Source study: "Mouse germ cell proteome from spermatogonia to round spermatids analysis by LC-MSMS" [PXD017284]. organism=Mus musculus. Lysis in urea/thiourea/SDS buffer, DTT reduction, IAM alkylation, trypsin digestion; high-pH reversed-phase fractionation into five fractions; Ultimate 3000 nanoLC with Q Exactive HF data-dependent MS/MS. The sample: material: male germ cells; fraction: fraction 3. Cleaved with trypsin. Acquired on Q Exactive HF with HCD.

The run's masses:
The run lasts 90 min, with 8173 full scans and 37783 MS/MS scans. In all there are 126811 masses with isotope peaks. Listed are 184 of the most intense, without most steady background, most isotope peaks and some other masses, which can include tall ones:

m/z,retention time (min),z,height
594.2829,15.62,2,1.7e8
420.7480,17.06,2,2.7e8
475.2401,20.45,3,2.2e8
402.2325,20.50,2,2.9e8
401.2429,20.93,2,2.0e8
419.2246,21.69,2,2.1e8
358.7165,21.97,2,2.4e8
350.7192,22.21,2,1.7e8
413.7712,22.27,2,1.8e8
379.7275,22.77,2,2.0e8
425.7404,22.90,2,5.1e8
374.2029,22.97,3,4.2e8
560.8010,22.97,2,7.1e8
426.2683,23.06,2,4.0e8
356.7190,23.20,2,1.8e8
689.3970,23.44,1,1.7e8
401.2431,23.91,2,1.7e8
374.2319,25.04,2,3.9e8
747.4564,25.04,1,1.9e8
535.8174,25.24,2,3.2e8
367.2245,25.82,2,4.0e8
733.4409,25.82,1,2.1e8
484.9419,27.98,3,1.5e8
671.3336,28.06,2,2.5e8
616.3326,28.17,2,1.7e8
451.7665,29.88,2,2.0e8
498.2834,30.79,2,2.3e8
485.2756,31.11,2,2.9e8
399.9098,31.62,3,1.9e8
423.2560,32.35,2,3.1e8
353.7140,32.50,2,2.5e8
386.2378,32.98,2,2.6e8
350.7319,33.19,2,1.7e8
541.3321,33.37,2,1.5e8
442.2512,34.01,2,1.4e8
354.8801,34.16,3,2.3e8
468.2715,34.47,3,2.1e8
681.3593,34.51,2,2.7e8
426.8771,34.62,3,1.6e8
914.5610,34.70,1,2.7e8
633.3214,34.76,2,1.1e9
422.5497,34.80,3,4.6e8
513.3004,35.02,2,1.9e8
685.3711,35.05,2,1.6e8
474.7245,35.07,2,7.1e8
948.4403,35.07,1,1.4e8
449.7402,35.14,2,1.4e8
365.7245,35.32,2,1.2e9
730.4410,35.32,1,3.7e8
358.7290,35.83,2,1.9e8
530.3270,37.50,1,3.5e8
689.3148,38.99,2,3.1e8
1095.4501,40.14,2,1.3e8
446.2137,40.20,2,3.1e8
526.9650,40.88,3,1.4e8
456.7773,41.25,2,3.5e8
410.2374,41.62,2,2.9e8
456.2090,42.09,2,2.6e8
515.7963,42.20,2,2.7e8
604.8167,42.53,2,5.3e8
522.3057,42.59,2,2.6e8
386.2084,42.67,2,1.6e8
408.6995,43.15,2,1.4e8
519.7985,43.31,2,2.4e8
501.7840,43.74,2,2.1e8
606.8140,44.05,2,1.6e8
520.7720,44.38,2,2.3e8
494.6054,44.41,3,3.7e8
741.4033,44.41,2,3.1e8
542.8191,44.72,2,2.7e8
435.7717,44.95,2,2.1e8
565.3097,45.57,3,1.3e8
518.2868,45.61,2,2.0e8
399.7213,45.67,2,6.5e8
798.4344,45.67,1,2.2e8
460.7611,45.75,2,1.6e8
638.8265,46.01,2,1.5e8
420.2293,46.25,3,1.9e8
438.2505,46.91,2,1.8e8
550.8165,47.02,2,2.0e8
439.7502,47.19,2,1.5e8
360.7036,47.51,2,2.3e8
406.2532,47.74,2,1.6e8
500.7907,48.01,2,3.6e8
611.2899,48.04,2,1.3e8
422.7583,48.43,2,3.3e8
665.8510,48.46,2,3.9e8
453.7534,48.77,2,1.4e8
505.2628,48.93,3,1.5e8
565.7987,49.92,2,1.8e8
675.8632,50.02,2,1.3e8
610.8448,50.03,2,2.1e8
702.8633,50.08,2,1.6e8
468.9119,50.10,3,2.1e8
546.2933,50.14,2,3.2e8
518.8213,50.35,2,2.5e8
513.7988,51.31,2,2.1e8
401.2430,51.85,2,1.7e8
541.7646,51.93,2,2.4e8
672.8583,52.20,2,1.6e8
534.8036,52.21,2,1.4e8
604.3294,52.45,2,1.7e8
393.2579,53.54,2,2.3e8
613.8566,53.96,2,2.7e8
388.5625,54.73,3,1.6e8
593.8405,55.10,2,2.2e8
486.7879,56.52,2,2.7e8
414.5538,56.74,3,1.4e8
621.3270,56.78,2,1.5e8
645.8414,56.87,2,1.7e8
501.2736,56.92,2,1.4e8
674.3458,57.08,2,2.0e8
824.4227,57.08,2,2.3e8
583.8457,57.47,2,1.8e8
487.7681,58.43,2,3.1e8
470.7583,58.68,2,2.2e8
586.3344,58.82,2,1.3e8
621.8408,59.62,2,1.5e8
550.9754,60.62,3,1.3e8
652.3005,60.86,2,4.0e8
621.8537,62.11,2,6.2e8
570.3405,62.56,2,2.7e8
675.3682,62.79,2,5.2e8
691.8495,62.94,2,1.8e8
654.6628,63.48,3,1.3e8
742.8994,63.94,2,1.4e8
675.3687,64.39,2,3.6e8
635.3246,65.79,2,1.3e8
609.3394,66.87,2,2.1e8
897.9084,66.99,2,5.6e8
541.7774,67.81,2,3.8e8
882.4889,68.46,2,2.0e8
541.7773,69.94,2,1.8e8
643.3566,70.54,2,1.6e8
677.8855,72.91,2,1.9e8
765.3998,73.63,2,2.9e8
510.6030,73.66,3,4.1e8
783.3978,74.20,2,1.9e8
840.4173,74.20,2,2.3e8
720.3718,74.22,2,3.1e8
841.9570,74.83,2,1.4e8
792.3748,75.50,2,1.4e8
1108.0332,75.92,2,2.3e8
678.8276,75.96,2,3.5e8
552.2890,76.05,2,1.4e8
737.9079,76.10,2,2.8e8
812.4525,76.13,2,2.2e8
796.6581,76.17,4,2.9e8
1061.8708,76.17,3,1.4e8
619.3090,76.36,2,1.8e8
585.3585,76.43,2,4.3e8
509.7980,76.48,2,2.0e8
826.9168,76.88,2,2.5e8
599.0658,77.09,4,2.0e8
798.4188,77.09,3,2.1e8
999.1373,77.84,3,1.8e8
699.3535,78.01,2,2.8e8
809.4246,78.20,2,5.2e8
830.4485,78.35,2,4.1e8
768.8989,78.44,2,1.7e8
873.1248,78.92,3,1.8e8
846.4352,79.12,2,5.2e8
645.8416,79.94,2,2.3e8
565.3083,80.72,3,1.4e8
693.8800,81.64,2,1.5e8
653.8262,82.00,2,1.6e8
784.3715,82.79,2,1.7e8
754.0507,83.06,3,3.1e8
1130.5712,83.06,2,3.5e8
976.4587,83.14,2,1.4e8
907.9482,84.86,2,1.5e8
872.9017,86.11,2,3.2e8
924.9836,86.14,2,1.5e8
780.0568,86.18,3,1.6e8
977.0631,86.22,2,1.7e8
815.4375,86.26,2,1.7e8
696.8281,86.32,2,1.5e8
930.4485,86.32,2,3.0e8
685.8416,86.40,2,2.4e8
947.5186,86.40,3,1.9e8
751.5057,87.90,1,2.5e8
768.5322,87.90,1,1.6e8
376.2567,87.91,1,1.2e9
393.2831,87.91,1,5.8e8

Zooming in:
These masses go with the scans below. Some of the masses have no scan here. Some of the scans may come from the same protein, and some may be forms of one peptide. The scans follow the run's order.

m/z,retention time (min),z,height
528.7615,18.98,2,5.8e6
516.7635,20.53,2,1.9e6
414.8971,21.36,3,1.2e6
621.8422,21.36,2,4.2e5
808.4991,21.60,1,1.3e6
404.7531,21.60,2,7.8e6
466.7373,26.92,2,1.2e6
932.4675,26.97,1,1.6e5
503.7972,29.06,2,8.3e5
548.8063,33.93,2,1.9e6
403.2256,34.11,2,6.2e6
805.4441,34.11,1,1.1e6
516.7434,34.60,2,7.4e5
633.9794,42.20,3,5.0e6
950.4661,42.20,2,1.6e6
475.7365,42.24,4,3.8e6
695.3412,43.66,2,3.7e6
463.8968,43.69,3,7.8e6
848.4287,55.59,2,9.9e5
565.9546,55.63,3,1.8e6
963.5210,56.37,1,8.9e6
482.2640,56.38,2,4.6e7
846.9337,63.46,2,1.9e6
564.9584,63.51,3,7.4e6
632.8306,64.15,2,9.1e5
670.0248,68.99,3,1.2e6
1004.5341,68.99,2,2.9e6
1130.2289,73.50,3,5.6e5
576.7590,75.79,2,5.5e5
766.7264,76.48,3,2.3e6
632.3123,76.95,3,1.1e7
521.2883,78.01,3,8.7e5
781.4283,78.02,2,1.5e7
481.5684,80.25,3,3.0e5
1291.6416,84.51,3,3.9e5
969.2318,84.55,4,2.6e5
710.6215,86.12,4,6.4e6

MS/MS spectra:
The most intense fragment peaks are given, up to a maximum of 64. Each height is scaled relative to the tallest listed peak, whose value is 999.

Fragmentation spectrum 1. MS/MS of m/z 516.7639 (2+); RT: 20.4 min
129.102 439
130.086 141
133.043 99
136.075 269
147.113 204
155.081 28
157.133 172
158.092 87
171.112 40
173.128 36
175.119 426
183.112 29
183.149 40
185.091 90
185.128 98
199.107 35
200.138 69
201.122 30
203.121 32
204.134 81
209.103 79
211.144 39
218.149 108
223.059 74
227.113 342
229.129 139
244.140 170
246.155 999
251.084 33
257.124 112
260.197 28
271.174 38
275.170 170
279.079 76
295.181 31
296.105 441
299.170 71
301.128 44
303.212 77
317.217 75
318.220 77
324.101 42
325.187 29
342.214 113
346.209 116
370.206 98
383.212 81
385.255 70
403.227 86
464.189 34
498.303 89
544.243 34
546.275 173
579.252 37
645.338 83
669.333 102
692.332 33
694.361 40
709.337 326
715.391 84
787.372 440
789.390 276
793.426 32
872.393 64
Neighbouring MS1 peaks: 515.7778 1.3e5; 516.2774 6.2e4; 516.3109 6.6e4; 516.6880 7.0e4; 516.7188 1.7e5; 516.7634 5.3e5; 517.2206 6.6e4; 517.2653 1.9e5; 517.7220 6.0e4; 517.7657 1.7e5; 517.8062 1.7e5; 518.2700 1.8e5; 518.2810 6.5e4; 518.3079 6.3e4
Fragment assignments: 175.119 = y1+ +R, 246.155 = y2+ +A, 579.252 = y5+ +SMD, 692.332 = y6+ +L, 789.390 = y7+ +P, 244.140 = b2+ +SR, 787.372 = b7+, 158.092 = y1-NH3+, 229.129 = y2-NH3+, 227.113 = b2-NH3+, 544.243 = internal PLSMD
Rank 1: SRPLSMDAR, 99%
Source protein: Serine/threonine-protein kinase 10 (Stk10, O55098)

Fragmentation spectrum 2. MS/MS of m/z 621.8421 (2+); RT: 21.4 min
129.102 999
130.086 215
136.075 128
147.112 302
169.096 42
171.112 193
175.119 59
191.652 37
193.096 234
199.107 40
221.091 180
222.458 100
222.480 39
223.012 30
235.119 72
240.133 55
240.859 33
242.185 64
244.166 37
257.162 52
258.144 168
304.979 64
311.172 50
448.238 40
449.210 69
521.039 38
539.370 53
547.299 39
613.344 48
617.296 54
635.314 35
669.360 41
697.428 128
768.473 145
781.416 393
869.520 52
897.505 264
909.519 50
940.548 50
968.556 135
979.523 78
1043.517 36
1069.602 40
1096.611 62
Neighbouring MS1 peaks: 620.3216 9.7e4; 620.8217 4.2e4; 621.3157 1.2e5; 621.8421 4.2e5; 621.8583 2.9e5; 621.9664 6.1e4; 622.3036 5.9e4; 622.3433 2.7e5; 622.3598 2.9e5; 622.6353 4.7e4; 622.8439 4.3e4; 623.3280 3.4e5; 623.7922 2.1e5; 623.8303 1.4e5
Fragment assignments: 147.112 = y1+ +K, 448.238 = y4+ +DSV, 781.416 = y7+ +PHV, 221.091 = b2+ +GY, 129.102 = y1-H2O+, 130.086 = y1-NH3+, 193.096 = a2+, 449.210 = internal PHVD, 635.314 = internal PHVDSV, 136.075 = imm. Y
Rank 1: GYIKPHVDSVK, 99%
Source protein: Alpha-ketoglutarate-dependent dioxygenase alkB homolog 7, mitochondrial (Alkbh7, Q9D6Z0)
Likely interfering peptide: RIVAVTGAEAQK (2+, m/z 621.86): 697.428 = b7+, 768.473 = b8+, 897.505 = b9+, 1096.611 = b11+

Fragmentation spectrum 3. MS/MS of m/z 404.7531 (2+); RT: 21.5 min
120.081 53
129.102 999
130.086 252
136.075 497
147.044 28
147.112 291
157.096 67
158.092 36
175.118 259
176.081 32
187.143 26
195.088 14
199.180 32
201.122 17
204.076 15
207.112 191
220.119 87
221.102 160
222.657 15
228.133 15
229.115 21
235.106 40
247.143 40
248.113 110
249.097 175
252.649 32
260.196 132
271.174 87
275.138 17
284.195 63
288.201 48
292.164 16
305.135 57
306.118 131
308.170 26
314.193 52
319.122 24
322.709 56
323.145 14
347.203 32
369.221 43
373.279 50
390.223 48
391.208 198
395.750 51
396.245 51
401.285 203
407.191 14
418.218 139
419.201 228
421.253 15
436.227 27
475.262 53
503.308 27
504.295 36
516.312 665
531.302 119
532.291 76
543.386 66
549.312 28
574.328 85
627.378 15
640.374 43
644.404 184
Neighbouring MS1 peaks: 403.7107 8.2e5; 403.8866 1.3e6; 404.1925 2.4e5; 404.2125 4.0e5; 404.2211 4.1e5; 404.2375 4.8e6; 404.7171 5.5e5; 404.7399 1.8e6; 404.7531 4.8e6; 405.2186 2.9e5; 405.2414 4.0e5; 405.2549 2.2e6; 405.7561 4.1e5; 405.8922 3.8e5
Fragment assignments: 147.112 = y1+ +K, 260.196 = y2+ +L, 373.279 = y3+ +I, 543.386 = y5+ +GI, 323.145 = b3+ +QHG, 436.227 = b4+ +I, 549.312 = b5+ +I, 129.102 = y1-H2O+, 130.086 = y1-NH3+, 248.113 = b2-H2O+, 249.097 = b2-NH3+, 305.135 = b3-H2O+, 306.118 = b3-NH3+, 418.218 = b4-H2O+, 419.201 = b4-NH3+, 531.302 = b5-H2O+, 532.291 = b5-NH3+, 395.750 = p-H2O++, 396.245 = p-NH3++, 284.195 = internal GII, 308.170 = internal HGI, 421.253 = internal HGII
Rank 1: QHGIILK, 98%
Source protein: Nuclear pore complex protein Nup133 (Nup133, Q8R0G9) (or a close relative)

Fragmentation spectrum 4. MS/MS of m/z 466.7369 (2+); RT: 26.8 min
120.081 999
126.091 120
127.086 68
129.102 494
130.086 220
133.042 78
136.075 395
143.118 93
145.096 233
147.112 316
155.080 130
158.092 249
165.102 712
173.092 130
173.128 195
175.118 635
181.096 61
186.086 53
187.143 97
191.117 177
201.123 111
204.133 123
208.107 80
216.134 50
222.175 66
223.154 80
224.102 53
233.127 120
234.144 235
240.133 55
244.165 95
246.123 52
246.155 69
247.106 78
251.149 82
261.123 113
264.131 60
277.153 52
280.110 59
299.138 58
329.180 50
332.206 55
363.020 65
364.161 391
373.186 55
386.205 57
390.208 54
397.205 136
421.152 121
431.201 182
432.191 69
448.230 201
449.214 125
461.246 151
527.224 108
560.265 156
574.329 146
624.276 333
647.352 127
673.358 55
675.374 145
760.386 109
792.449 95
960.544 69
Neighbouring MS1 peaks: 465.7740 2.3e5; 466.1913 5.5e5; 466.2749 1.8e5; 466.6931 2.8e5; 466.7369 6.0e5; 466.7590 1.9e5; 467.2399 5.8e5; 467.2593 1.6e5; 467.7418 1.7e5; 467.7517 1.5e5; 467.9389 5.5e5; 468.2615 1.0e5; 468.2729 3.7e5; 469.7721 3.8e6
Fragment assignments: 147.112 = y1+ +K, 234.144 = y2+ +S, 397.205 = y3+ +Y, 560.265 = y4+ +Y, 673.358 = y5+ +L, 760.386 = y6+ +S, 173.092 = b2+ +AT, 129.102 = y1-H2O+, 130.086 = y1-NH3+, 216.134 = y2-H2O+, 155.080 = b2-H2O+, 145.096 = a2+, 136.075 = imm. Y
Rank 1: ATSLYYSK, 99%
Source protein: Protection of telomeres protein 1 (Pot1, Q91WC1)
Likely interfering peptide: GSLTLASQR (2+, m/z 466.76): 175.118 = y1+, 390.208 = y3+, 461.246 = y4+, 574.329 = y5+, 675.374 = y6+

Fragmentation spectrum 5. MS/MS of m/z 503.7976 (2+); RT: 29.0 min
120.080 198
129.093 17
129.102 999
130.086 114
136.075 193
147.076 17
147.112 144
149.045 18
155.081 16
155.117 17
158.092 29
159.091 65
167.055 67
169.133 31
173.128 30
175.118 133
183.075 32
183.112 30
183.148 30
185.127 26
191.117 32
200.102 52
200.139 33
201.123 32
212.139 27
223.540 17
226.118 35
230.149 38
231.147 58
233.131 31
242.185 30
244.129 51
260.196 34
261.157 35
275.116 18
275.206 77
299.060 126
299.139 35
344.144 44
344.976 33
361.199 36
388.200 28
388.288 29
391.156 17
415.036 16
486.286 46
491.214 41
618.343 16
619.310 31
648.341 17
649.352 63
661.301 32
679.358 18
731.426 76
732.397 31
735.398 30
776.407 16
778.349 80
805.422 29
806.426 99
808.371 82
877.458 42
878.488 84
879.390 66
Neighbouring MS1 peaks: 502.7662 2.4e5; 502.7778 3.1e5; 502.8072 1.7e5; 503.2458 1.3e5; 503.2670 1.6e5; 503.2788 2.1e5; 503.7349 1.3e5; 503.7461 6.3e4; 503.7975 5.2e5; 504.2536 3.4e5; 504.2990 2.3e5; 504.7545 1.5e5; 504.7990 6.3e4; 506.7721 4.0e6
Fragment assignments: 147.112 = y1+ +K, 275.206 = y2+ +K, 388.288 = y3+ +I, 618.343 = y5+ +DD, 731.426 = y6+ +L, 878.488 = y7+ +F, 619.310 = b5+, 732.397 = b6+ +I, 129.102 = y1-H2O+, 130.086 = y1-NH3+, 486.286 = y4-NH3+, 244.129 = b4-NH3++, 344.144 = internal LDD, 491.214 = internal FLDD, 120.080 = imm. F
Rank 1: KFLDDIKK, 99%
Source protein: (E3-independent) E2 ubiquitin-conjugating enzyme UBE2O (Ube2o, Q6ZPJ3)

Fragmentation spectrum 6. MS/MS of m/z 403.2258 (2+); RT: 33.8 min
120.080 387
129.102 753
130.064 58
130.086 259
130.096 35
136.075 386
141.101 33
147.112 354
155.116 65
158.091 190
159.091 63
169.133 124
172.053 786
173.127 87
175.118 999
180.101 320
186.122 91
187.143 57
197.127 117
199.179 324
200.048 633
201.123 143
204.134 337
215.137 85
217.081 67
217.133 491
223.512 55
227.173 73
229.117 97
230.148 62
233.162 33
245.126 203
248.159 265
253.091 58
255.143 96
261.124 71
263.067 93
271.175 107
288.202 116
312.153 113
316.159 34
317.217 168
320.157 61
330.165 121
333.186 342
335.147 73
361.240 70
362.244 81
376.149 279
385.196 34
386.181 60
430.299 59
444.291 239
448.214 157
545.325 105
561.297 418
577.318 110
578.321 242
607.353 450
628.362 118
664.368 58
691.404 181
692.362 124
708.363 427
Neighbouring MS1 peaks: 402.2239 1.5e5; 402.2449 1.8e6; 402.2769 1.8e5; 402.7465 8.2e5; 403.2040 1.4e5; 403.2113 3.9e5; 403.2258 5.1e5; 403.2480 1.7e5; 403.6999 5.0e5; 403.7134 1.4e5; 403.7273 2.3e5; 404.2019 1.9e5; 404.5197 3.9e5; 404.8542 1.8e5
Fragment assignments: 147.112 = y1+ +K, 204.134 = y2+ +G, 317.217 = y3+ +I, 430.299 = y4+ +I, 545.325 = y5+ +D, 692.362 = y6+ +M[+15.9949], 261.124 = b2+ +LM[+15.9949], 376.149 = b3+ +D, 129.102 = y1-H2O+, 130.086 = y1-NH3+, 186.122 = y2-H2O+, 628.362 = y6-CH4SO+, 197.127 = b2-CH4SO+, 312.153 = b3-CH4SO+
Rank 1: LM[+15.9949]DIIGK, 90%
Source protein: ATP-dependent RNA helicase DDX4 (Ddx4, Q61496)

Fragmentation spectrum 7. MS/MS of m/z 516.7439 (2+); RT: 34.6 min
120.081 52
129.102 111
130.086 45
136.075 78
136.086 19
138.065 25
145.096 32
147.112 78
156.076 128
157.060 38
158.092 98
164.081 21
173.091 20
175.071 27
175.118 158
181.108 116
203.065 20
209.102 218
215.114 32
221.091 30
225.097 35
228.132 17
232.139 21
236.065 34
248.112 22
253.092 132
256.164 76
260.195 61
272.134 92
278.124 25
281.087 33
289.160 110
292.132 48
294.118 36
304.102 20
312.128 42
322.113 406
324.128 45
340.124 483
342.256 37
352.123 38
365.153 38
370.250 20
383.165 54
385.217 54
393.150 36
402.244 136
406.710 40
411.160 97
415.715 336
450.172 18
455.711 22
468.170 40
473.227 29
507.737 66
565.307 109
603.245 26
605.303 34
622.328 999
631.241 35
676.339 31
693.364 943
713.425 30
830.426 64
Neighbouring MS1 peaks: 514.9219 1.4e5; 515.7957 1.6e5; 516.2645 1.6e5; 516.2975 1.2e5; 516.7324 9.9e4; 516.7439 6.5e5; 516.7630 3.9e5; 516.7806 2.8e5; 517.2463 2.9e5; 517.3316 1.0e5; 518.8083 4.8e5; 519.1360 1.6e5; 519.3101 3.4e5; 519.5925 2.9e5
Fragment assignments: 175.118 = y1+ +R, 232.139 = y2+ +G, 289.160 = y3+ +G, 402.244 = y4+ +L, 565.307 = y5+ +Y, 622.328 = y6+ +G, 693.364 = y7+ +A, 830.426 = y8+ +H, 415.715 = y8++, 473.227 = y9++ +D, 203.065 = b2+ +SD, 340.124 = b3+ +H, 411.160 = b4+ +A, 631.241 = b6+ +GY, 158.092 = y1-NH3+, 215.114 = y2-NH3+, 272.134 = y3-NH3+, 385.217 = y4-NH3+, 605.303 = y6-NH3+, 676.339 = y7-NH3+, 322.113 = b3-H2O+, 393.150 = b4-H2O+, 450.172 = b5-H2O+, 175.071 = a2+, 312.128 = a3+, 383.165 = a4+, 603.245 = a6+, 507.737 = p-H2O++, 181.108 = internal HA-CO, 209.102 = internal HA, 221.091 = internal GY, 225.097 = internal DH-CO, 228.132 = internal LGG, 253.092 = internal DH, 324.128 = internal DHA, 136.075 = imm. Y
Rank 1: SDHAGYLGGR, 99%
Source protein: RNA-binding motif protein, Y chromosome, family 9 (Rbmyf9, Q60990) (or a close relative)

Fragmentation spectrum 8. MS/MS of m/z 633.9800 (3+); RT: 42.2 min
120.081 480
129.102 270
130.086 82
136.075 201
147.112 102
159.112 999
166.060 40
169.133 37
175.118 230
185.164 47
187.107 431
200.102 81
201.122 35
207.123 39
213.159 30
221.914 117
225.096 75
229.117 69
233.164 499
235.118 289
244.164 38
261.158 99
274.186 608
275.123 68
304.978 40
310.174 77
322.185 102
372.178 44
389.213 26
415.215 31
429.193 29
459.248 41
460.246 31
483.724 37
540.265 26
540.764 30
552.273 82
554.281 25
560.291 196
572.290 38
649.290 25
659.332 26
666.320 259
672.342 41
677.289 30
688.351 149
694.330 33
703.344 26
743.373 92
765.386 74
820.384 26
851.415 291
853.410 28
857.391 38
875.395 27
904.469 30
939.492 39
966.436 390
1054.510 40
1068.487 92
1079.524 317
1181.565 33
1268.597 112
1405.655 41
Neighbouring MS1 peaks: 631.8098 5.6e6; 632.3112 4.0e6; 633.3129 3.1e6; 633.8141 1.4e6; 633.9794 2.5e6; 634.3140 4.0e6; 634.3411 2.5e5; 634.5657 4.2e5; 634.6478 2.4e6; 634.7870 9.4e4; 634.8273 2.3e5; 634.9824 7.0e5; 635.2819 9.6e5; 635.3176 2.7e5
Fragment assignments: 175.118 = y1+ +R, 274.186 = y2+ +V, 389.213 = y3+ +D, 552.273 = y4+ +Y, 666.320 = y5+ +N, 765.386 = y6+ +V, 1068.487 = y9+ +SES, 1181.565 = y10+ +I, 1268.597 = y11+ +S, 1405.655 = y12+ +H, 703.344 = y12++, 820.384 = y14++ +PH, 261.158 = b2+ +IF, 460.246 = b8++, 372.178 = y3-NH3+, 649.290 = y5-NH3+, 694.330 = y12-H2O++, 233.164 = a2+, 572.290 = internal PHHSI, 120.081 = imm. F, 136.075 = imm. Y
Rank 1: IFPHHSISESVNYDVR, 99%
Source protein: Nuclear pore complex protein Nup133 (Nup133, Q8R0G9)
Likely interfering peptide: SVIDYQTHFR (2+, m/z 633.31): 187.107 = b2+, 322.185 = y2+, 415.215 = b4+, 560.291 = y4+, 688.351 = y5+, 851.415 = y6+, 966.436 = y7+, 1079.524 = y8+

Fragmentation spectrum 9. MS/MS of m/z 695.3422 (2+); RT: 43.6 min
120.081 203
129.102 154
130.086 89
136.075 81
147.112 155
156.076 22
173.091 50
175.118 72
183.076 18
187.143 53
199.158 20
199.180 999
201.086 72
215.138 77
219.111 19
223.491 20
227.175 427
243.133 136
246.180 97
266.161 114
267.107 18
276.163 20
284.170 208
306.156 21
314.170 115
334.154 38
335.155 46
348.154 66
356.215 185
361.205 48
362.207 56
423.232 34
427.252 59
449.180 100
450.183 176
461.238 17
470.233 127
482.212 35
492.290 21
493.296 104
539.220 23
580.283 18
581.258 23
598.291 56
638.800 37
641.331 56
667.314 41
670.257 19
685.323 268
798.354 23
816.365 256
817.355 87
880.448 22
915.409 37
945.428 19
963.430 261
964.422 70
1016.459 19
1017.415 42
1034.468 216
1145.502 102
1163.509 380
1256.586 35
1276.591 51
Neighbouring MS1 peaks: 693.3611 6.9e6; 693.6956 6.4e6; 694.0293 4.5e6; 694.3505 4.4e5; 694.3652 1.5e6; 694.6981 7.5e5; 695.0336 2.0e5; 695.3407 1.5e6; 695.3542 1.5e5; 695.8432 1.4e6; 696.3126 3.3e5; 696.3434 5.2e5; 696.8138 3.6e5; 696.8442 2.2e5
Fragment assignments: 147.112 = y1+ +K, 284.170 = y2+ +H, 470.233 = y4+ +GE, 598.291 = y5+ +Q, 685.323 = y6+ +S, 816.365 = y7+ +M, 963.430 = y8+ +F, 1034.468 = y9+ +A, 1163.509 = y10+ +E, 1276.591 = y11+ +I, 638.800 = y11++, 227.175 = b2+ +II, 356.215 = b3+ +E, 427.252 = b4+ +A, 129.102 = y1-H2O+, 130.086 = y1-NH3+, 266.161 = y2-H2O+, 580.283 = y5-H2O+, 667.314 = y6-H2O+, 798.354 = y7-H2O+, 945.428 = y8-H2O+, 1016.459 = y9-H2O+, 1145.502 = y10-H2O+, 199.180 = a2+, 173.091 = internal EA-CO, 183.076 = internal EA-H2O, 201.086 = internal EA, 215.138 = internal IE-CO, 219.111 = internal AF, 243.133 = internal IE, 267.107 = internal EH, 314.170 = internal IEA, 348.154 = internal EAF, 461.238 = internal IEAF, 120.081 = imm. F
Rank 1: IIEAFMSQGEHK, 99%
Source protein: Protein ELYS (Ahctf1, Q8CJF7)

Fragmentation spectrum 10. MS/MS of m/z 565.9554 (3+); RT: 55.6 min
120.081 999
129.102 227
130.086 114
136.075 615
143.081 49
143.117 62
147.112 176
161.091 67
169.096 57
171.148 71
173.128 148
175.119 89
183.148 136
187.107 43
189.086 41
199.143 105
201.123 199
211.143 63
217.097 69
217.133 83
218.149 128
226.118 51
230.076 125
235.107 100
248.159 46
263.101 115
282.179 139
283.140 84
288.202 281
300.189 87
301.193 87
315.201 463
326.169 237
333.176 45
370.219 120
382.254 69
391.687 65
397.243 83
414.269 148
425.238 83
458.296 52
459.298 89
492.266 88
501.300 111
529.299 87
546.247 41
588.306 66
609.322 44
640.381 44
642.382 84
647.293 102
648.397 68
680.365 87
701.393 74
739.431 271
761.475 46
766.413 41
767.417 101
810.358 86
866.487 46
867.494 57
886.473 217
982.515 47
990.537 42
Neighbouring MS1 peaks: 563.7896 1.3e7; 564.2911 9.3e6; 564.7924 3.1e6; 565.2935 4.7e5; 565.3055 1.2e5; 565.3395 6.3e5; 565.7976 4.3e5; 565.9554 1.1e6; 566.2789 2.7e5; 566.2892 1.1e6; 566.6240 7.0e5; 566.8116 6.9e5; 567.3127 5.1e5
Fragment assignments: 147.112 = y1+ +K, 218.149 = y2+ +A, 315.201 = y3+ +P, 414.269 = y4+ +V, 529.299 = y5+ +D, 642.382 = y6+ +L, 739.431 = y7+ +P, 370.219 = y7++, 189.086 = b2+ +TS, 546.247 = b5+ +DKN, 647.293 = b6+ +T, 810.358 = b7+ +Y, 129.102 = y1-H2O+, 130.086 = y1-NH3+, 201.123 = y2-NH3+, 397.243 = y4-NH3+, 161.091 = a2+, 169.096 = internal PA, 183.148 = internal PL-CO, 211.143 = internal PL, 326.169 = internal PLD, 425.238 = internal PLDV, 120.081 = imm. F, 136.075 = imm. Y
Rank 1: TSDKNTYFPLDVPAK, 99%
Source protein: Protein ELYS (Ahctf1, Q8CJF7)

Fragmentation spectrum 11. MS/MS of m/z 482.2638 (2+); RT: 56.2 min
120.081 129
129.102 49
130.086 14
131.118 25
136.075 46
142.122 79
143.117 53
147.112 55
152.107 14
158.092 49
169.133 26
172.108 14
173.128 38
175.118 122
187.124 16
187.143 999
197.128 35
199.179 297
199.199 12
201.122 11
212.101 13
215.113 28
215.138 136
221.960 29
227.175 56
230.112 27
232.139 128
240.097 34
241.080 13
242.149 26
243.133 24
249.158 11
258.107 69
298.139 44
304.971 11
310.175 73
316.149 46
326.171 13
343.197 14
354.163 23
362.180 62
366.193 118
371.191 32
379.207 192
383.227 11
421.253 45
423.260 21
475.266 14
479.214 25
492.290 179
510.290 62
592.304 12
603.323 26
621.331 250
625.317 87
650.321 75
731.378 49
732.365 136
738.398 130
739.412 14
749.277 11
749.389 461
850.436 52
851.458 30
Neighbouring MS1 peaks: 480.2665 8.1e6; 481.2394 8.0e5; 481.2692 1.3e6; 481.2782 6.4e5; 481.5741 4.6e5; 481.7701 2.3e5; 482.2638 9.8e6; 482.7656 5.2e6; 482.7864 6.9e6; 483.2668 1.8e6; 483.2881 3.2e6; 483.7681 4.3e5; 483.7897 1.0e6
Fragment assignments: 175.118 = y1+ +R, 232.139 = y2+ +G, 379.207 = y3+ +F, 492.290 = y4+ +I, 621.331 = y5+ +E, 749.389 = y6+ +Q, 215.138 = b2+ +TL, 343.197 = b3+ +Q, 158.092 = y1-NH3+, 215.113 = y2-NH3+, 362.180 = y3-NH3+, 475.266 = y4-NH3+, 603.323 = y5-H2O+, 731.378 = y6-H2O+, 732.365 = y6-NH3+, 366.193 = y6-H2O++, 197.128 = b2-H2O+, 326.171 = b3-NH3+, 187.143 = a2+, 230.112 = internal QE-CO, 240.097 = internal QE-H2O, 242.149 = internal LQ, 243.133 = internal EI, 258.107 = internal QE, 371.191 = internal LQE, 120.081 = imm. F
Rank 1: TLQEIFGR, 99%
Source protein: RNA-binding motif protein, Y chromosome, family 9 (Rbmyf9, Q60990) (or a close relative)
Likely interfering peptide: ILIDSIYK (2+, m/z 482.79): 147.112 = y1+, 227.175 = b2+, 310.175 = y2+, 423.260 = y3+, 510.290 = y4+, 625.317 = y5+, 738.398 = y6+

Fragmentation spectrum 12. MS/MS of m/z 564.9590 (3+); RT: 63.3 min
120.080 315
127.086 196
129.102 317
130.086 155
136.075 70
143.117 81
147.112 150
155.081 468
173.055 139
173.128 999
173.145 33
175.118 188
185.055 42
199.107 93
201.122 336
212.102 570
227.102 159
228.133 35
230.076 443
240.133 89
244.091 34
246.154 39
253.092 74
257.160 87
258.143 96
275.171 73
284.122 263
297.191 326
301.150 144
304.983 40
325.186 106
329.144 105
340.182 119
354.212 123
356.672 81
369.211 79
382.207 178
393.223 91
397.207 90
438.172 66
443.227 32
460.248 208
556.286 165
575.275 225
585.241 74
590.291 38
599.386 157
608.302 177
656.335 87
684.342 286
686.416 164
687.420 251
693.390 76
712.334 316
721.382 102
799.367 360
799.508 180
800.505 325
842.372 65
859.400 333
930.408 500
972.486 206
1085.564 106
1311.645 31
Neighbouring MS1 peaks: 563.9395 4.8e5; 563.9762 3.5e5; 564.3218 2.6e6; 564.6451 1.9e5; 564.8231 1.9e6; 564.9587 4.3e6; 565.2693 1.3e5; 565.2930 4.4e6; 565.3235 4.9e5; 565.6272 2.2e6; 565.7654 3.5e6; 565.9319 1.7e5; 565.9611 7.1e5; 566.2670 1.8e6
Fragment assignments: 147.112 = y1+ +K, 275.171 = y2+ +Q, 460.248 = y4+ +GQ, 575.275 = y5+ +D, 712.334 = y6+ +H, 356.672 = y6++, 859.400 = y7+ +F, 972.486 = y8+ +L, 1085.564 = y9+ +L, 656.335 = y11++ +PE, 155.081 = b2+ +PG, 212.102 = b3+ +G, 325.186 = b4+ +L, 382.207 = b5+ +G, 608.302 = b7+ +PE, 721.382 = b8+ +L, 129.102 = y1-H2O+, 130.086 = y1-NH3+, 257.160 = y2-H2O+, 258.143 = y2-NH3+, 443.227 = y4-NH3+, 842.372 = y7-NH3+, 590.291 = b7-H2O+, 127.086 = a2+, 297.191 = a4+, 354.212 = a5+, 693.390 = a8+, 228.133 = internal GGL, 284.122 = internal GPE, 340.182 = internal PEL, 397.207 = internal LGPE, 438.172 = internal HDGQ, 120.080 = imm. F
Rank 1: PGGLGPELLFHDGQQK, 99%
Source protein: Zinc finger MYM-type protein 3 (Zmym3, Q9JLM4)

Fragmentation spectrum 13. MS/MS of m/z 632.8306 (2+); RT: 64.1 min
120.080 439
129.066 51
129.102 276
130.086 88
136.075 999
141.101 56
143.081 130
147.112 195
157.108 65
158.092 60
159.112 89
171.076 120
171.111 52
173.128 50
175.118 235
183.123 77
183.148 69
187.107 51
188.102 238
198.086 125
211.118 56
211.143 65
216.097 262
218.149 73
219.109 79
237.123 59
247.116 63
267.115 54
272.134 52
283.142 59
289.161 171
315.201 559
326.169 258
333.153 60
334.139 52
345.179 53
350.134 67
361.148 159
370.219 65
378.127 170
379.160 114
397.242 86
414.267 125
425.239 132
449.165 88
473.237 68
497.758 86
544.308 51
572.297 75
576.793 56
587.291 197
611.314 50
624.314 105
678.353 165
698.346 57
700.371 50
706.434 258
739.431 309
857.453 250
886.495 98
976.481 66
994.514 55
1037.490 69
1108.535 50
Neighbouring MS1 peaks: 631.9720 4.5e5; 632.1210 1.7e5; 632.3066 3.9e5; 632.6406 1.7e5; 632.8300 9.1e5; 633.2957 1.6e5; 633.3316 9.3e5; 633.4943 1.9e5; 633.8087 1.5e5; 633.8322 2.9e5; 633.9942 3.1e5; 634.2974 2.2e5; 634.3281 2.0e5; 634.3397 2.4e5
Relative to scan 10, the neutral mass is about 431.20 Da lighter. The peaks in common include that scan's y1+, y2+, y3+, y4+, y7+ and y7++. Shifted by that mass: that scan's b6+ to 216.097 (b2+ here), b7+ to 379.160 (b3+ here).
Fragment assignments: 147.112 = y1+ +K, 218.149 = y2+ +A, 315.201 = y3+ +P, 414.267 = y4+ +V, 739.431 = y7+ +PLD, 370.219 = y7++, 886.495 = y8+ +F, 216.097 = b2+ +NT, 379.160 = b3+ +Y, 129.102 = y1-H2O+, 130.086 = y1-NH3+, 397.242 = y4-NH3+, 198.086 = b2-H2O+, 361.148 = b3-H2O+, 188.102 = a2+, 624.314 = p-NH3++, 183.148 = internal PL-CO, 211.143 = internal PL, 326.169 = internal PLD, 425.239 = internal PLDV, 473.237 = internal FPLD, 120.080 = imm. F, 136.075 = imm. Y
Rank 1: NTYFPLDVPAK, 99%
Source protein: Protein ELYS (Ahctf1, Q8CJF7)

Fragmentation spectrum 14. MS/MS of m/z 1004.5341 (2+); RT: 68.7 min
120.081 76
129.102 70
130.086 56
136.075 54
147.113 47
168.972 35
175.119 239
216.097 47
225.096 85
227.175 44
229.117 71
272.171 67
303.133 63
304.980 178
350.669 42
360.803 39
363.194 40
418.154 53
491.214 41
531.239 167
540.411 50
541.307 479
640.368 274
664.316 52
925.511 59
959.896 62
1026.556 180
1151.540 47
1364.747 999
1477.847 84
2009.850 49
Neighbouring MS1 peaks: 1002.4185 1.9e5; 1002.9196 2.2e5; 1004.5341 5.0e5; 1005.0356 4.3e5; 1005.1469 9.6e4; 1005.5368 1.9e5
Fragment assignments: 175.119 = y1+ +R, 272.171 = y2+ +P, 541.307 = y5+ +PAT, 925.511 = y9+, 1026.556 = y10+ +T, 1364.747 = y13+ +PLQ, 229.117 = b2+ +LD, 531.239 = b5+ +SSQ, 216.097 = internal SQ, 418.154 = internal DSSQ
Rank 1: LDSSQLPLQTGLDVPATPR, 99%
Source protein: Protein ELYS (Ahctf1, Q8CJF7)

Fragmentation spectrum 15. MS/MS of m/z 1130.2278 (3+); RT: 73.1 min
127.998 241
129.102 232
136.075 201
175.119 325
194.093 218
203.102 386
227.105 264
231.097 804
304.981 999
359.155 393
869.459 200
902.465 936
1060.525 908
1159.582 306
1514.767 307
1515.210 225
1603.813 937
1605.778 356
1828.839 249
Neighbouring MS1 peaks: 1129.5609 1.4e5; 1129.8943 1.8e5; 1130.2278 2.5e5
Fragment assignments: 175.119 = y1+ +R, 902.465 = y8+, 1060.525 = y10+ +GT, 1603.813 = y15+, 231.097 = b2+ +TE, 359.155 = b3+ +Q, 203.102 = a2+
Rank 1: TEQPSPVVHSFPHPELPEAFVGTPISNTSQR selected as M+3, 60%
Source protein: Protein ELYS (Ahctf1, Q8CJF7), if the peptide is right

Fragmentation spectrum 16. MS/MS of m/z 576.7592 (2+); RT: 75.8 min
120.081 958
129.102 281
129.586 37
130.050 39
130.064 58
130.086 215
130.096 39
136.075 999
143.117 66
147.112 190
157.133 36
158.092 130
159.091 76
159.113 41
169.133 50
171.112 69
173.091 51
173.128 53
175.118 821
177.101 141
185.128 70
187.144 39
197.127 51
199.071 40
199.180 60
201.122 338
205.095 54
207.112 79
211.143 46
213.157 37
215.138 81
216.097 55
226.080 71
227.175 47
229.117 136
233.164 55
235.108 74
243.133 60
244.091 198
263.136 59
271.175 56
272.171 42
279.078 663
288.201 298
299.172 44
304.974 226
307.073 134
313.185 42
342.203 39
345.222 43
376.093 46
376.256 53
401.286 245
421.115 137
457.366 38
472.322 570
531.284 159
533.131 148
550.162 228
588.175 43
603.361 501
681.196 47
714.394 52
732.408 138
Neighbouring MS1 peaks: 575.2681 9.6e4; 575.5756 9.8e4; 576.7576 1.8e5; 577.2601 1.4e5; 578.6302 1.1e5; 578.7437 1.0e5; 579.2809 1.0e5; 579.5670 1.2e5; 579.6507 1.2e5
Fragment assignments: 175.118 = y1+ +R, 288.201 = y2+ +I, 401.286 = y3+ +L, 472.322 = y4+ +A, 603.361 = y5+ +M, 732.408 = y6+ +E, 307.073 = b2+ +C[+39.9949]Y, 421.115 = b3+ +N, 550.162 = b4+ +E, 681.196 = b5+ +M, 158.092 = y1-NH3+, 271.175 = y2-NH3+, 714.394 = y6-H2O+, 533.131 = b4-NH3+, 279.078 = a2+, 157.133 = internal AL-CO, 185.128 = internal AL, 199.180 = internal LI-CO, 216.097 = internal NE-CO, 226.080 = internal NE-H2O, 227.175 = internal LI, 244.091 = internal NE, 136.075 = imm. Y
Rank 1: C[+39.9949]YNEMALIR, 75%
Source protein: (E3-independent) E2 ubiquitin-conjugating enzyme UBE2O (Ube2o, Q6ZPJ3), if the peptide is right

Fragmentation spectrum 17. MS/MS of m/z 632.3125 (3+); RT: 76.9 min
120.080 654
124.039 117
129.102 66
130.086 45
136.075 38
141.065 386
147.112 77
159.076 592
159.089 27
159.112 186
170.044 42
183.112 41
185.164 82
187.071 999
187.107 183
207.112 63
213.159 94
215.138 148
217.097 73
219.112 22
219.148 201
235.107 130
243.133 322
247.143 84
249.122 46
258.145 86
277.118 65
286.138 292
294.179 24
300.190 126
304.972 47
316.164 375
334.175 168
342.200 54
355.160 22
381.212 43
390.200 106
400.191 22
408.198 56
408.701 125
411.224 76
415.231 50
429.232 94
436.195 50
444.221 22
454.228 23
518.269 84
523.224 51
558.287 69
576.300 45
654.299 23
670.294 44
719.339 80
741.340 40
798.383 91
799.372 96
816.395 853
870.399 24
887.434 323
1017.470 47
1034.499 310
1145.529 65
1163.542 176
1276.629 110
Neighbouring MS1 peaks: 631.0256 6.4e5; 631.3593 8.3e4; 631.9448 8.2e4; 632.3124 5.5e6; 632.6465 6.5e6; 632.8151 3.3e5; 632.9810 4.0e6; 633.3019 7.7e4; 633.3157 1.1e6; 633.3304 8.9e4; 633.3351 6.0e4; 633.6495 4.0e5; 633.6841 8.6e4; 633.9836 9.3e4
Fragment assignments: 147.112 = y1+ +K, 294.179 = y2+ +F, 381.212 = y3+ +S, 518.269 = y4+ +H, 719.339 = y6+ +SN, 816.395 = y7+ +P, 408.701 = y7++, 887.434 = y8+ +A, 444.221 = y8++, 1034.499 = y9+ +F, 1163.542 = y10+ +E, 1276.629 = y11+ +L, 187.071 = b2+ +GE, 286.138 = b3+ +V, 129.102 = y1-H2O+, 130.086 = y1-NH3+, 798.383 = y7-H2O+, 799.372 = y7-NH3+, 400.191 = y7-NH3++, 870.399 = y8-NH3+, 1017.470 = y9-NH3+, 1145.529 = y10-H2O+, 159.076 = a2+, 258.145 = a3+, 159.112 = internal SV-CO, 185.164 = internal VL-CO, 187.107 = internal SV, 207.112 = internal FS-CO, 213.159 = internal VL, 215.138 = internal LE-CO, 217.097 = internal FS-H2O, 219.112 = internal FA, 219.148 = internal VF-CO, 235.107 = internal FS, 243.133 = internal LE, 247.143 = internal VF, 249.122 = internal EF-CO, 277.118 = internal EF, 300.190 = internal SVL, 316.164 = internal FAP, 334.175 = internal VFS, 342.200 = internal VLE, 390.200 = internal LEF, 429.232 = internal SVLE, 523.224 = internal PSNHS, 670.294 = internal PSNHSF, 120.080 = imm. F
Rank 1: GEVFSVLEFAPSNHSFK, 99%
Source protein: (E3-independent) E2 ubiquitin-conjugating enzyme UBE2O (Ube2o, Q6ZPJ3)

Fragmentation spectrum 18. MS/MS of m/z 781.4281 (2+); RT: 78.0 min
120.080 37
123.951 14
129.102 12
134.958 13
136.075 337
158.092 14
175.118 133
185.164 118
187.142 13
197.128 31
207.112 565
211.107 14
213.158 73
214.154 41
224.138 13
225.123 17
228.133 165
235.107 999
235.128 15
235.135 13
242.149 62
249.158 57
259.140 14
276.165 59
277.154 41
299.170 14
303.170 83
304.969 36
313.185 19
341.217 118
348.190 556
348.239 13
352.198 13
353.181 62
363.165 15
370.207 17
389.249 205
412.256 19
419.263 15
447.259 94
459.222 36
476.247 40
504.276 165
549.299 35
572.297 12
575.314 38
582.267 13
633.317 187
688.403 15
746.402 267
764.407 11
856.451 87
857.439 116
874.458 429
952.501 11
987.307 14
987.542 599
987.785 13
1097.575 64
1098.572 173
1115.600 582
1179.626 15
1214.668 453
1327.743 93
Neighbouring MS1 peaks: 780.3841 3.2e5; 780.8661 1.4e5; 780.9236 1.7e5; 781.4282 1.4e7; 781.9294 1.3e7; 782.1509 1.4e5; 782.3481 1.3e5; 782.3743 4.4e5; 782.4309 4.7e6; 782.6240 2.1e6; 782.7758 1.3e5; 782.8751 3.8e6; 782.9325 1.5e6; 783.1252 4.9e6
Fragment assignments: 175.118 = y1+ +R, 276.165 = y2+ +T, 389.249 = y3+ +L, 504.276 = y4+ +D, 633.317 = y5+ +E, 746.402 = y6+ +I, 874.458 = y7+ +Q, 987.542 = y8+ +L, 1115.600 = y9+ +Q, 1214.668 = y10+ +V, 1327.743 = y11+ +I, 235.107 = b2+ +AY, 348.190 = b3+ +I, 447.259 = b4+ +V, 575.314 = b5+ +Q, 688.403 = b6+ +L, 158.092 = y1-NH3+, 259.140 = y2-NH3+, 856.451 = y7-H2O+, 857.439 = y7-NH3+, 1098.572 = y9-NH3+, 549.299 = y9-H2O++, 207.112 = a2+, 419.263 = a4+, 185.164 = internal IV-CO, 213.158 = internal IV, 214.154 = internal QL-CO, 228.133 = internal VQ, 242.149 = internal QL, 249.158 = internal YI-CO, 277.154 = internal YI, 341.217 = internal IVQ, 370.207 = internal QLQ, 136.075 = imm. Y
Rank 1: AYIVQLQIEDLTR, 99%
Source protein: Splicing factor 1 (Sf1, Q64213)

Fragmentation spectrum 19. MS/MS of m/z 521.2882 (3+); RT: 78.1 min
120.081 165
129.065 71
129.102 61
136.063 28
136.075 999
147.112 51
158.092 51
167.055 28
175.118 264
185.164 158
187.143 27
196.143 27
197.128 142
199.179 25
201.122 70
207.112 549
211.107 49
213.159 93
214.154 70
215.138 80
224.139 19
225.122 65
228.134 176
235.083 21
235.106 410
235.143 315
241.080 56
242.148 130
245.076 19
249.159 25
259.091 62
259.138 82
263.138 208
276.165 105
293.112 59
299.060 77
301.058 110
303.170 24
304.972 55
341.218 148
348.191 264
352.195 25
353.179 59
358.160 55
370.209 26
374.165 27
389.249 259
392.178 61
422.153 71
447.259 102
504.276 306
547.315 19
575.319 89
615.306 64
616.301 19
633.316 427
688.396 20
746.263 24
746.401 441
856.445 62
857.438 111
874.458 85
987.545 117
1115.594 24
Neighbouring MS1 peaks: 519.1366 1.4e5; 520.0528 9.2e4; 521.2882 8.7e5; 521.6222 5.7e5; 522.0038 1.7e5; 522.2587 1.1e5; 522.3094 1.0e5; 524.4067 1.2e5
Same neutral mass as scan 18, in a different charge state and at about the same time. Recurring here: that scan's y2+, y3+, y4+, y5+, y6+, y7+, y8+ and y9+.
Fragment assignments: 175.118 = y1+ +R, 276.165 = y2+ +T, 389.249 = y3+ +L, 504.276 = y4+ +D, 633.316 = y5+ +E, 746.401 = y6+ +I, 874.458 = y7+ +Q, 987.545 = y8+ +L, 1115.594 = y9+ +Q, 235.106 = b2+ +AY, 348.191 = b3+ +I, 447.259 = b4+ +V, 575.319 = b5+ +Q, 688.396 = b6+ +L, 158.092 = y1-NH3+, 259.138 = y2-NH3+, 615.306 = y5-H2O+, 856.445 = y7-H2O+, 857.438 = y7-NH3+, 207.112 = a2+, 185.164 = internal IV-CO, 187.143 = internal LT-CO, 197.128 = internal LT-H2O, 213.159 = internal IV, 214.154 = internal QL-CO, 215.138 = internal LT, 228.134 = internal VQ, 242.148 = internal QL, 245.076 = internal ED, 341.218 = internal IVQ, 358.160 = internal IED, 370.209 = internal QLQ, 136.075 = imm. Y
Rank 1: AYIVQLQIEDLTR, 99%
Source protein: Splicing factor 1 (Sf1, Q64213)

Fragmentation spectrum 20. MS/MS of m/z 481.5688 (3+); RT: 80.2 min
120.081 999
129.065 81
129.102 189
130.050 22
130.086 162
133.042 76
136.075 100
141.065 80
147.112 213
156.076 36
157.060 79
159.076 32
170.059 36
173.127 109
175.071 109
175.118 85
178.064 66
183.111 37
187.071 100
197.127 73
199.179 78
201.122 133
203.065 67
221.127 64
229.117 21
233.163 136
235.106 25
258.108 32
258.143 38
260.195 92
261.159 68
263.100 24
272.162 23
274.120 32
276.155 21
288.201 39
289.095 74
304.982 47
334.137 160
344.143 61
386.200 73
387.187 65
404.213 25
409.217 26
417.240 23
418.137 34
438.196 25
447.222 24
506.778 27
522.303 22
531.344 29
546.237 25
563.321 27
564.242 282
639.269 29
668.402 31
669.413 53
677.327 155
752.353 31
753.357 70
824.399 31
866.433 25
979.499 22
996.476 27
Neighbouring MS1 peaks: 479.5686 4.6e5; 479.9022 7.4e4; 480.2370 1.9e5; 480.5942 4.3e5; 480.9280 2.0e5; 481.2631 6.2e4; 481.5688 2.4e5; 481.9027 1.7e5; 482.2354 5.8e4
Fragment assignments: 147.112 = y1+ +K, 276.155 = y2+ +E, 404.213 = y3+ +Q, 564.242 = y4+ +C[+57.0215], 677.327 = y5+ +L, 824.399 = y6+ +F, 996.476 = y8+ +AT, 187.071 = b2+ +AD, 334.137 = b3+ +F, 447.222 = b4+ +I, 129.102 = y1-H2O+, 130.086 = y1-NH3+, 258.143 = y2-H2O+, 386.200 = y3-H2O+, 387.187 = y3-NH3+, 546.237 = y4-H2O+, 159.076 = a2+, 233.163 = internal FI-CO, 235.106 = internal DF-CO, 258.108 = internal QE, 261.159 = internal FI, 263.100 = internal DF, 274.120 = internal LC[+57.0215], 289.095 = internal C[+57.0215]Q, 418.137 = internal C[+57.0215]QE, 120.081 = imm. F, 133.042 = imm. C(cam)
Rank 1: ADFIATFLC[+57.0215]QEK, 99%
Source protein: ATP-dependent RNA helicase DDX4 (Ddx4, Q61496)

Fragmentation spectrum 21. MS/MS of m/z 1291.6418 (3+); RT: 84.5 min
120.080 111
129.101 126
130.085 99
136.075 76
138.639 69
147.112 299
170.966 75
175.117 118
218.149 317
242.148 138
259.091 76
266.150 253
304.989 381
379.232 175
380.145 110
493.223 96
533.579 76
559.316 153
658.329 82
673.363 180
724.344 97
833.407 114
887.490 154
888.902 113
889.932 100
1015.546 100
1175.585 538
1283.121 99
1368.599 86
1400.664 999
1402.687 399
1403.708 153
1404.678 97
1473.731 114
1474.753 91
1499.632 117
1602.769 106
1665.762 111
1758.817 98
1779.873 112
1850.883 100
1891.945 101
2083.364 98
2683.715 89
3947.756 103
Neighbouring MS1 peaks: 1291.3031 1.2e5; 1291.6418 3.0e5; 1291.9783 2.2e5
Fragment assignments: 147.112 = y1+ +K, 218.149 = y2+ +A, 559.316 = y5+ +NNI, 673.363 = y6+ +N, 887.490 = y8+ +TL, 1015.546 = y9+ +Q, 1175.585 = y10+ +C[+57.0215], 1402.687 = y12+ +NL, 1473.731 = y13+ +A, 1602.769 = y14+ +E, 380.145 = b3+ +YDT, 493.223 = b4+ +I, 1400.664 = b13+, 833.407 = b16++ +PPA, 889.932 = b17++ +I, 1891.945 = b18+ +L, 129.101 = y1-H2O+, 130.085 = y1-NH3+, 1283.121 = b24-H2O++, 259.091 = internal EE, 266.150 = internal APP, 379.232 = internal PPAI, 120.080 = imm. F, 136.075 = imm. Y
Rank 1: YDTILVEVSGHDAPPAILTFEEANLC[+57.0215]QTLNNNIAK selected as M+2, 90%
Source protein: ATP-dependent RNA helicase DDX4 (Ddx4, Q61496)

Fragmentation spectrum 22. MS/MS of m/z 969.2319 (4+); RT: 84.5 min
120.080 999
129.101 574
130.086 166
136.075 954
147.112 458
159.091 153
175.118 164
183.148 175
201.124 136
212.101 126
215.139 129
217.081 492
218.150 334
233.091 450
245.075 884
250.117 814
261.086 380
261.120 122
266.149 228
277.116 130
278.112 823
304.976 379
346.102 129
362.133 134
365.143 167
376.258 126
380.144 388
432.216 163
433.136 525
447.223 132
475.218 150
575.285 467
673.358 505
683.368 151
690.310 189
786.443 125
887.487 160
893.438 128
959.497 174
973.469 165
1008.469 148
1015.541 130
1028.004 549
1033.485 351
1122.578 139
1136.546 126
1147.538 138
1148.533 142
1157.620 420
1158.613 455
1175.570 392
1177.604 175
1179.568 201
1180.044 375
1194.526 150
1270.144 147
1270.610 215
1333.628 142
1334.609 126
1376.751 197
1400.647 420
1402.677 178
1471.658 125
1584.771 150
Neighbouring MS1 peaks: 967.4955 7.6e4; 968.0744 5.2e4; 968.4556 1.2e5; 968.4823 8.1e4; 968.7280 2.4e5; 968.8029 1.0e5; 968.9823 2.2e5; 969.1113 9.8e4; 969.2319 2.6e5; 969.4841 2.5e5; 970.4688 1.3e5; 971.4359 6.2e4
Fragment assignments: 147.112 = y1+ +K, 218.150 = y2+ +A, 673.358 = y6+, 786.443 = y7+ +L, 887.487 = y8+ +T, 1015.541 = y9+ +Q, 1175.570 = y10+ +C[+57.0215], 1402.677 = y12+ +NL, 380.144 = b3+ +YDT, 1400.647 = b13+, 129.101 = y1-H2O+, 130.086 = y1-NH3+, 201.124 = y2-NH3+, 1584.771 = y14-H2O+, 261.086 = b2-H2O+, 362.133 = b3-H2O+, 475.218 = b4-H2O+, 266.149 = internal APP, 120.080 = imm. F, 136.075 = imm. Y
Rank 1: YDTILVEVSGHDAPPAILTFEEANLC[+57.0215]QTLNNNIAK selected as M+3, 90%
Source protein: ATP-dependent RNA helicase DDX4 (Ddx4, Q61496)

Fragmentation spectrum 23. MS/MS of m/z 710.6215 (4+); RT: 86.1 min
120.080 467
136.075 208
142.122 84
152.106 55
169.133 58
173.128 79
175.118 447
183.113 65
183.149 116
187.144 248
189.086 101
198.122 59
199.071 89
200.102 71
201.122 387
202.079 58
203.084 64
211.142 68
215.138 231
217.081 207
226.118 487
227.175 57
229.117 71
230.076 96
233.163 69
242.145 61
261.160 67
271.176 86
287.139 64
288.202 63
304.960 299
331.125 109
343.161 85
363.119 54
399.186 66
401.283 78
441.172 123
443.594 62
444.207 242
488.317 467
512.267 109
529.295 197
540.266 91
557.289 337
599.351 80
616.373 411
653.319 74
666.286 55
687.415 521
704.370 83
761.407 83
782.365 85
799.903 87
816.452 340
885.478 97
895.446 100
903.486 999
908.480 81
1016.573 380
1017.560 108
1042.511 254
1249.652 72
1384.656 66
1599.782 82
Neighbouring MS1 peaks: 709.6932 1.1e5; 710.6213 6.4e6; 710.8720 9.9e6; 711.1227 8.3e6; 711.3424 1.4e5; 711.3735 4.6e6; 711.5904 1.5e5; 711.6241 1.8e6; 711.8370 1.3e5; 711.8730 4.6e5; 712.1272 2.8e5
Fragment assignments: 175.118 = y1+ +R, 288.202 = y2+ +L, 401.283 = y3+ +I, 488.317 = y4+ +S, 616.373 = y5+ +Q, 687.415 = y6+ +A, 816.452 = y7+ +E, 903.486 = y8+ +S, 1016.573 = y9+ +L, 215.138 = b2+ +LT, 444.207 = b4+ +DN, 557.289 = b5+ +I, 704.370 = b6+ +F, 799.903 = b14++, 271.176 = y2-NH3+, 599.351 = y5-NH3+, 885.478 = y8-H2O+, 540.266 = b5-NH3+, 187.144 = a2+, 529.295 = a5+, 173.128 = internal LS-CO, 183.113 = internal LS-H2O, 189.086 = internal ST, 198.122 = internal PQ-CO, 199.071 = internal TD-H2O, 200.102 = internal AQ, 201.122 = internal LS, 217.081 = internal TD, 226.118 = internal PQ, 227.175 = internal IL, 229.117 = internal EV, 230.076 = internal DN, 233.163 = internal IF-CO, 261.160 = internal IF, 331.125 = internal TDN, 343.161 = internal DNI, 441.172 = internal HSTD, 120.080 = imm. F
Rank 1: LTDNIFLEVLHSTDPQLSEAQSILR, 99%
Source protein: Deoxynucleoside triphosphate triphosphohydrolase SAMHD1 (Samhd1, Q60710)

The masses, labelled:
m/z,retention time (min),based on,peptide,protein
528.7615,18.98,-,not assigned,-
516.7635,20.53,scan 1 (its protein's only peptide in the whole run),SRPLSMDAR,Stk10 (rests on one peptide)
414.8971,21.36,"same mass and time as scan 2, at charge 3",GYIKPHVDSVK,Alkbh7
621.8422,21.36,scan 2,GYIKPHVDSVK,Alkbh7
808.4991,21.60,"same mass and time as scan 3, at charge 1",QHGIILK,Nup133 (or a close relative)
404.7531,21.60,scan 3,QHGIILK,Nup133 (or a close relative)
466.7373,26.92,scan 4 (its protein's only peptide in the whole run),ATSLYYSK,Pot1 (rests on one peptide)
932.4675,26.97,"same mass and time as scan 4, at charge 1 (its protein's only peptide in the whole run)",ATSLYYSK,Pot1 (rests on one peptide)
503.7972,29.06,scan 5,KFLDDIKK,Ube2o
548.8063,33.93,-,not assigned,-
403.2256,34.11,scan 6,LM[+15.9949]DIIGK,Ddx4
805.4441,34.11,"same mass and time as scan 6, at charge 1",LM[+15.9949]DIIGK,Ddx4
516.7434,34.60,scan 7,SDHAGYLGGR,Rbmyf9 (or a close relative)
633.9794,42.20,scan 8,IFPHHSISESVNYDVR,Nup133
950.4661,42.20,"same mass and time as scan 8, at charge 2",IFPHHSISESVNYDVR,Nup133
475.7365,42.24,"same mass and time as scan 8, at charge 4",IFPHHSISESVNYDVR,Nup133
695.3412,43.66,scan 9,IIEAFMSQGEHK,Ahctf1
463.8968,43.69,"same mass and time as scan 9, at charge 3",IIEAFMSQGEHK,Ahctf1
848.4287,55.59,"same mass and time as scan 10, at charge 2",TSDKNTYFPLDVPAK,Ahctf1
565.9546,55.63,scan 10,TSDKNTYFPLDVPAK,Ahctf1
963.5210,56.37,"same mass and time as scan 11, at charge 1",TLQEIFGR,Rbmyf9 (or a close relative)
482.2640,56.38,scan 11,TLQEIFGR,Rbmyf9 (or a close relative)
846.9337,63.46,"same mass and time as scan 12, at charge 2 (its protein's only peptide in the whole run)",PGGLGPELLFHDGQQK,Zmym3 (rests on one peptide)
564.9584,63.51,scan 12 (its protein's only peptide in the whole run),PGGLGPELLFHDGQQK,Zmym3 (rests on one peptide)
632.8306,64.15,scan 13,NTYFPLDVPAK,Ahctf1
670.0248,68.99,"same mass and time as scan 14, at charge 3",LDSSQLPLQTGLDVPATPR,Ahctf1
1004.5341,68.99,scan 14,LDSSQLPLQTGLDVPATPR,Ahctf1
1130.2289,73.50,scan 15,TEQPSPVVHSFPHPELPEAFVGTPISNTSQR selected as M+3 (uncertain),"Ahctf1, if the peptide is right"
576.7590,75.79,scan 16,C[+39.9949]YNEMALIR (uncertain),"Ube2o, if the peptide is right"
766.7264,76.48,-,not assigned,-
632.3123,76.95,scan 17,GEVFSVLEFAPSNHSFK,Ube2o
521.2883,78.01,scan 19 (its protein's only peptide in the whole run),AYIVQLQIEDLTR,Sf1 (rests on one peptide)
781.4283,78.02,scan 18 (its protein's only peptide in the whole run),AYIVQLQIEDLTR,Sf1 (rests on one peptide)
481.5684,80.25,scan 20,ADFIATFLC[+57.0215]QEK,Ddx4
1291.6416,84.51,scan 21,YDTILVEVSGHDAPPAILTFEEANLC[+57.0215]QTLNNNIAK selected as M+2,Ddx4
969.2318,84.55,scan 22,YDTILVEVSGHDAPPAILTFEEANLC[+57.0215]QTLNNNIAK selected as M+3,Ddx4
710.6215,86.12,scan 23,LTDNIFLEVLHSTDPQLSEAQSILR,Samhd1

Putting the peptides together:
- Scans 3 and 8: 2 peptides of Nuclear pore complex protein Nup133 (Nup133, Q8R0G9). These scans cover residues 66-81 and 780-786 of its 1155 residues. 1 of the peptides could also come from a close relative.
- Scans 5 and 17: 2 peptides of (E3-independent) E2 ubiquitin-conjugating enzyme UBE2O (Ube2o, Q6ZPJ3). These scans cover residues 849-856 and 923-939 of its 1288 residues. Scan 16 may belong here too.
- Scans 6, 20, 21 and 22: 3 peptides of ATP-dependent RNA helicase DDX4 (Ddx4, Q61496). These scans cover residues 244-278, 399-405 and 526-537 of its 702 residues.
- Scans 7 and 11: 2 peptides of RNA-binding motif protein, Y chromosome, family 9 (Rbmyf9, Q60990). These scans cover residues 23-30 and 246-255 of its 380 residues. Each could also come from a close relative.
- Scans 9, 10, 13 and 14: 4 peptides of Protein ELYS (Ahctf1, Q8CJF7). These scans cover residues 846-857, 1277-1291 and 1938-1956 of its 2243 residues. Scan 15 may belong here too.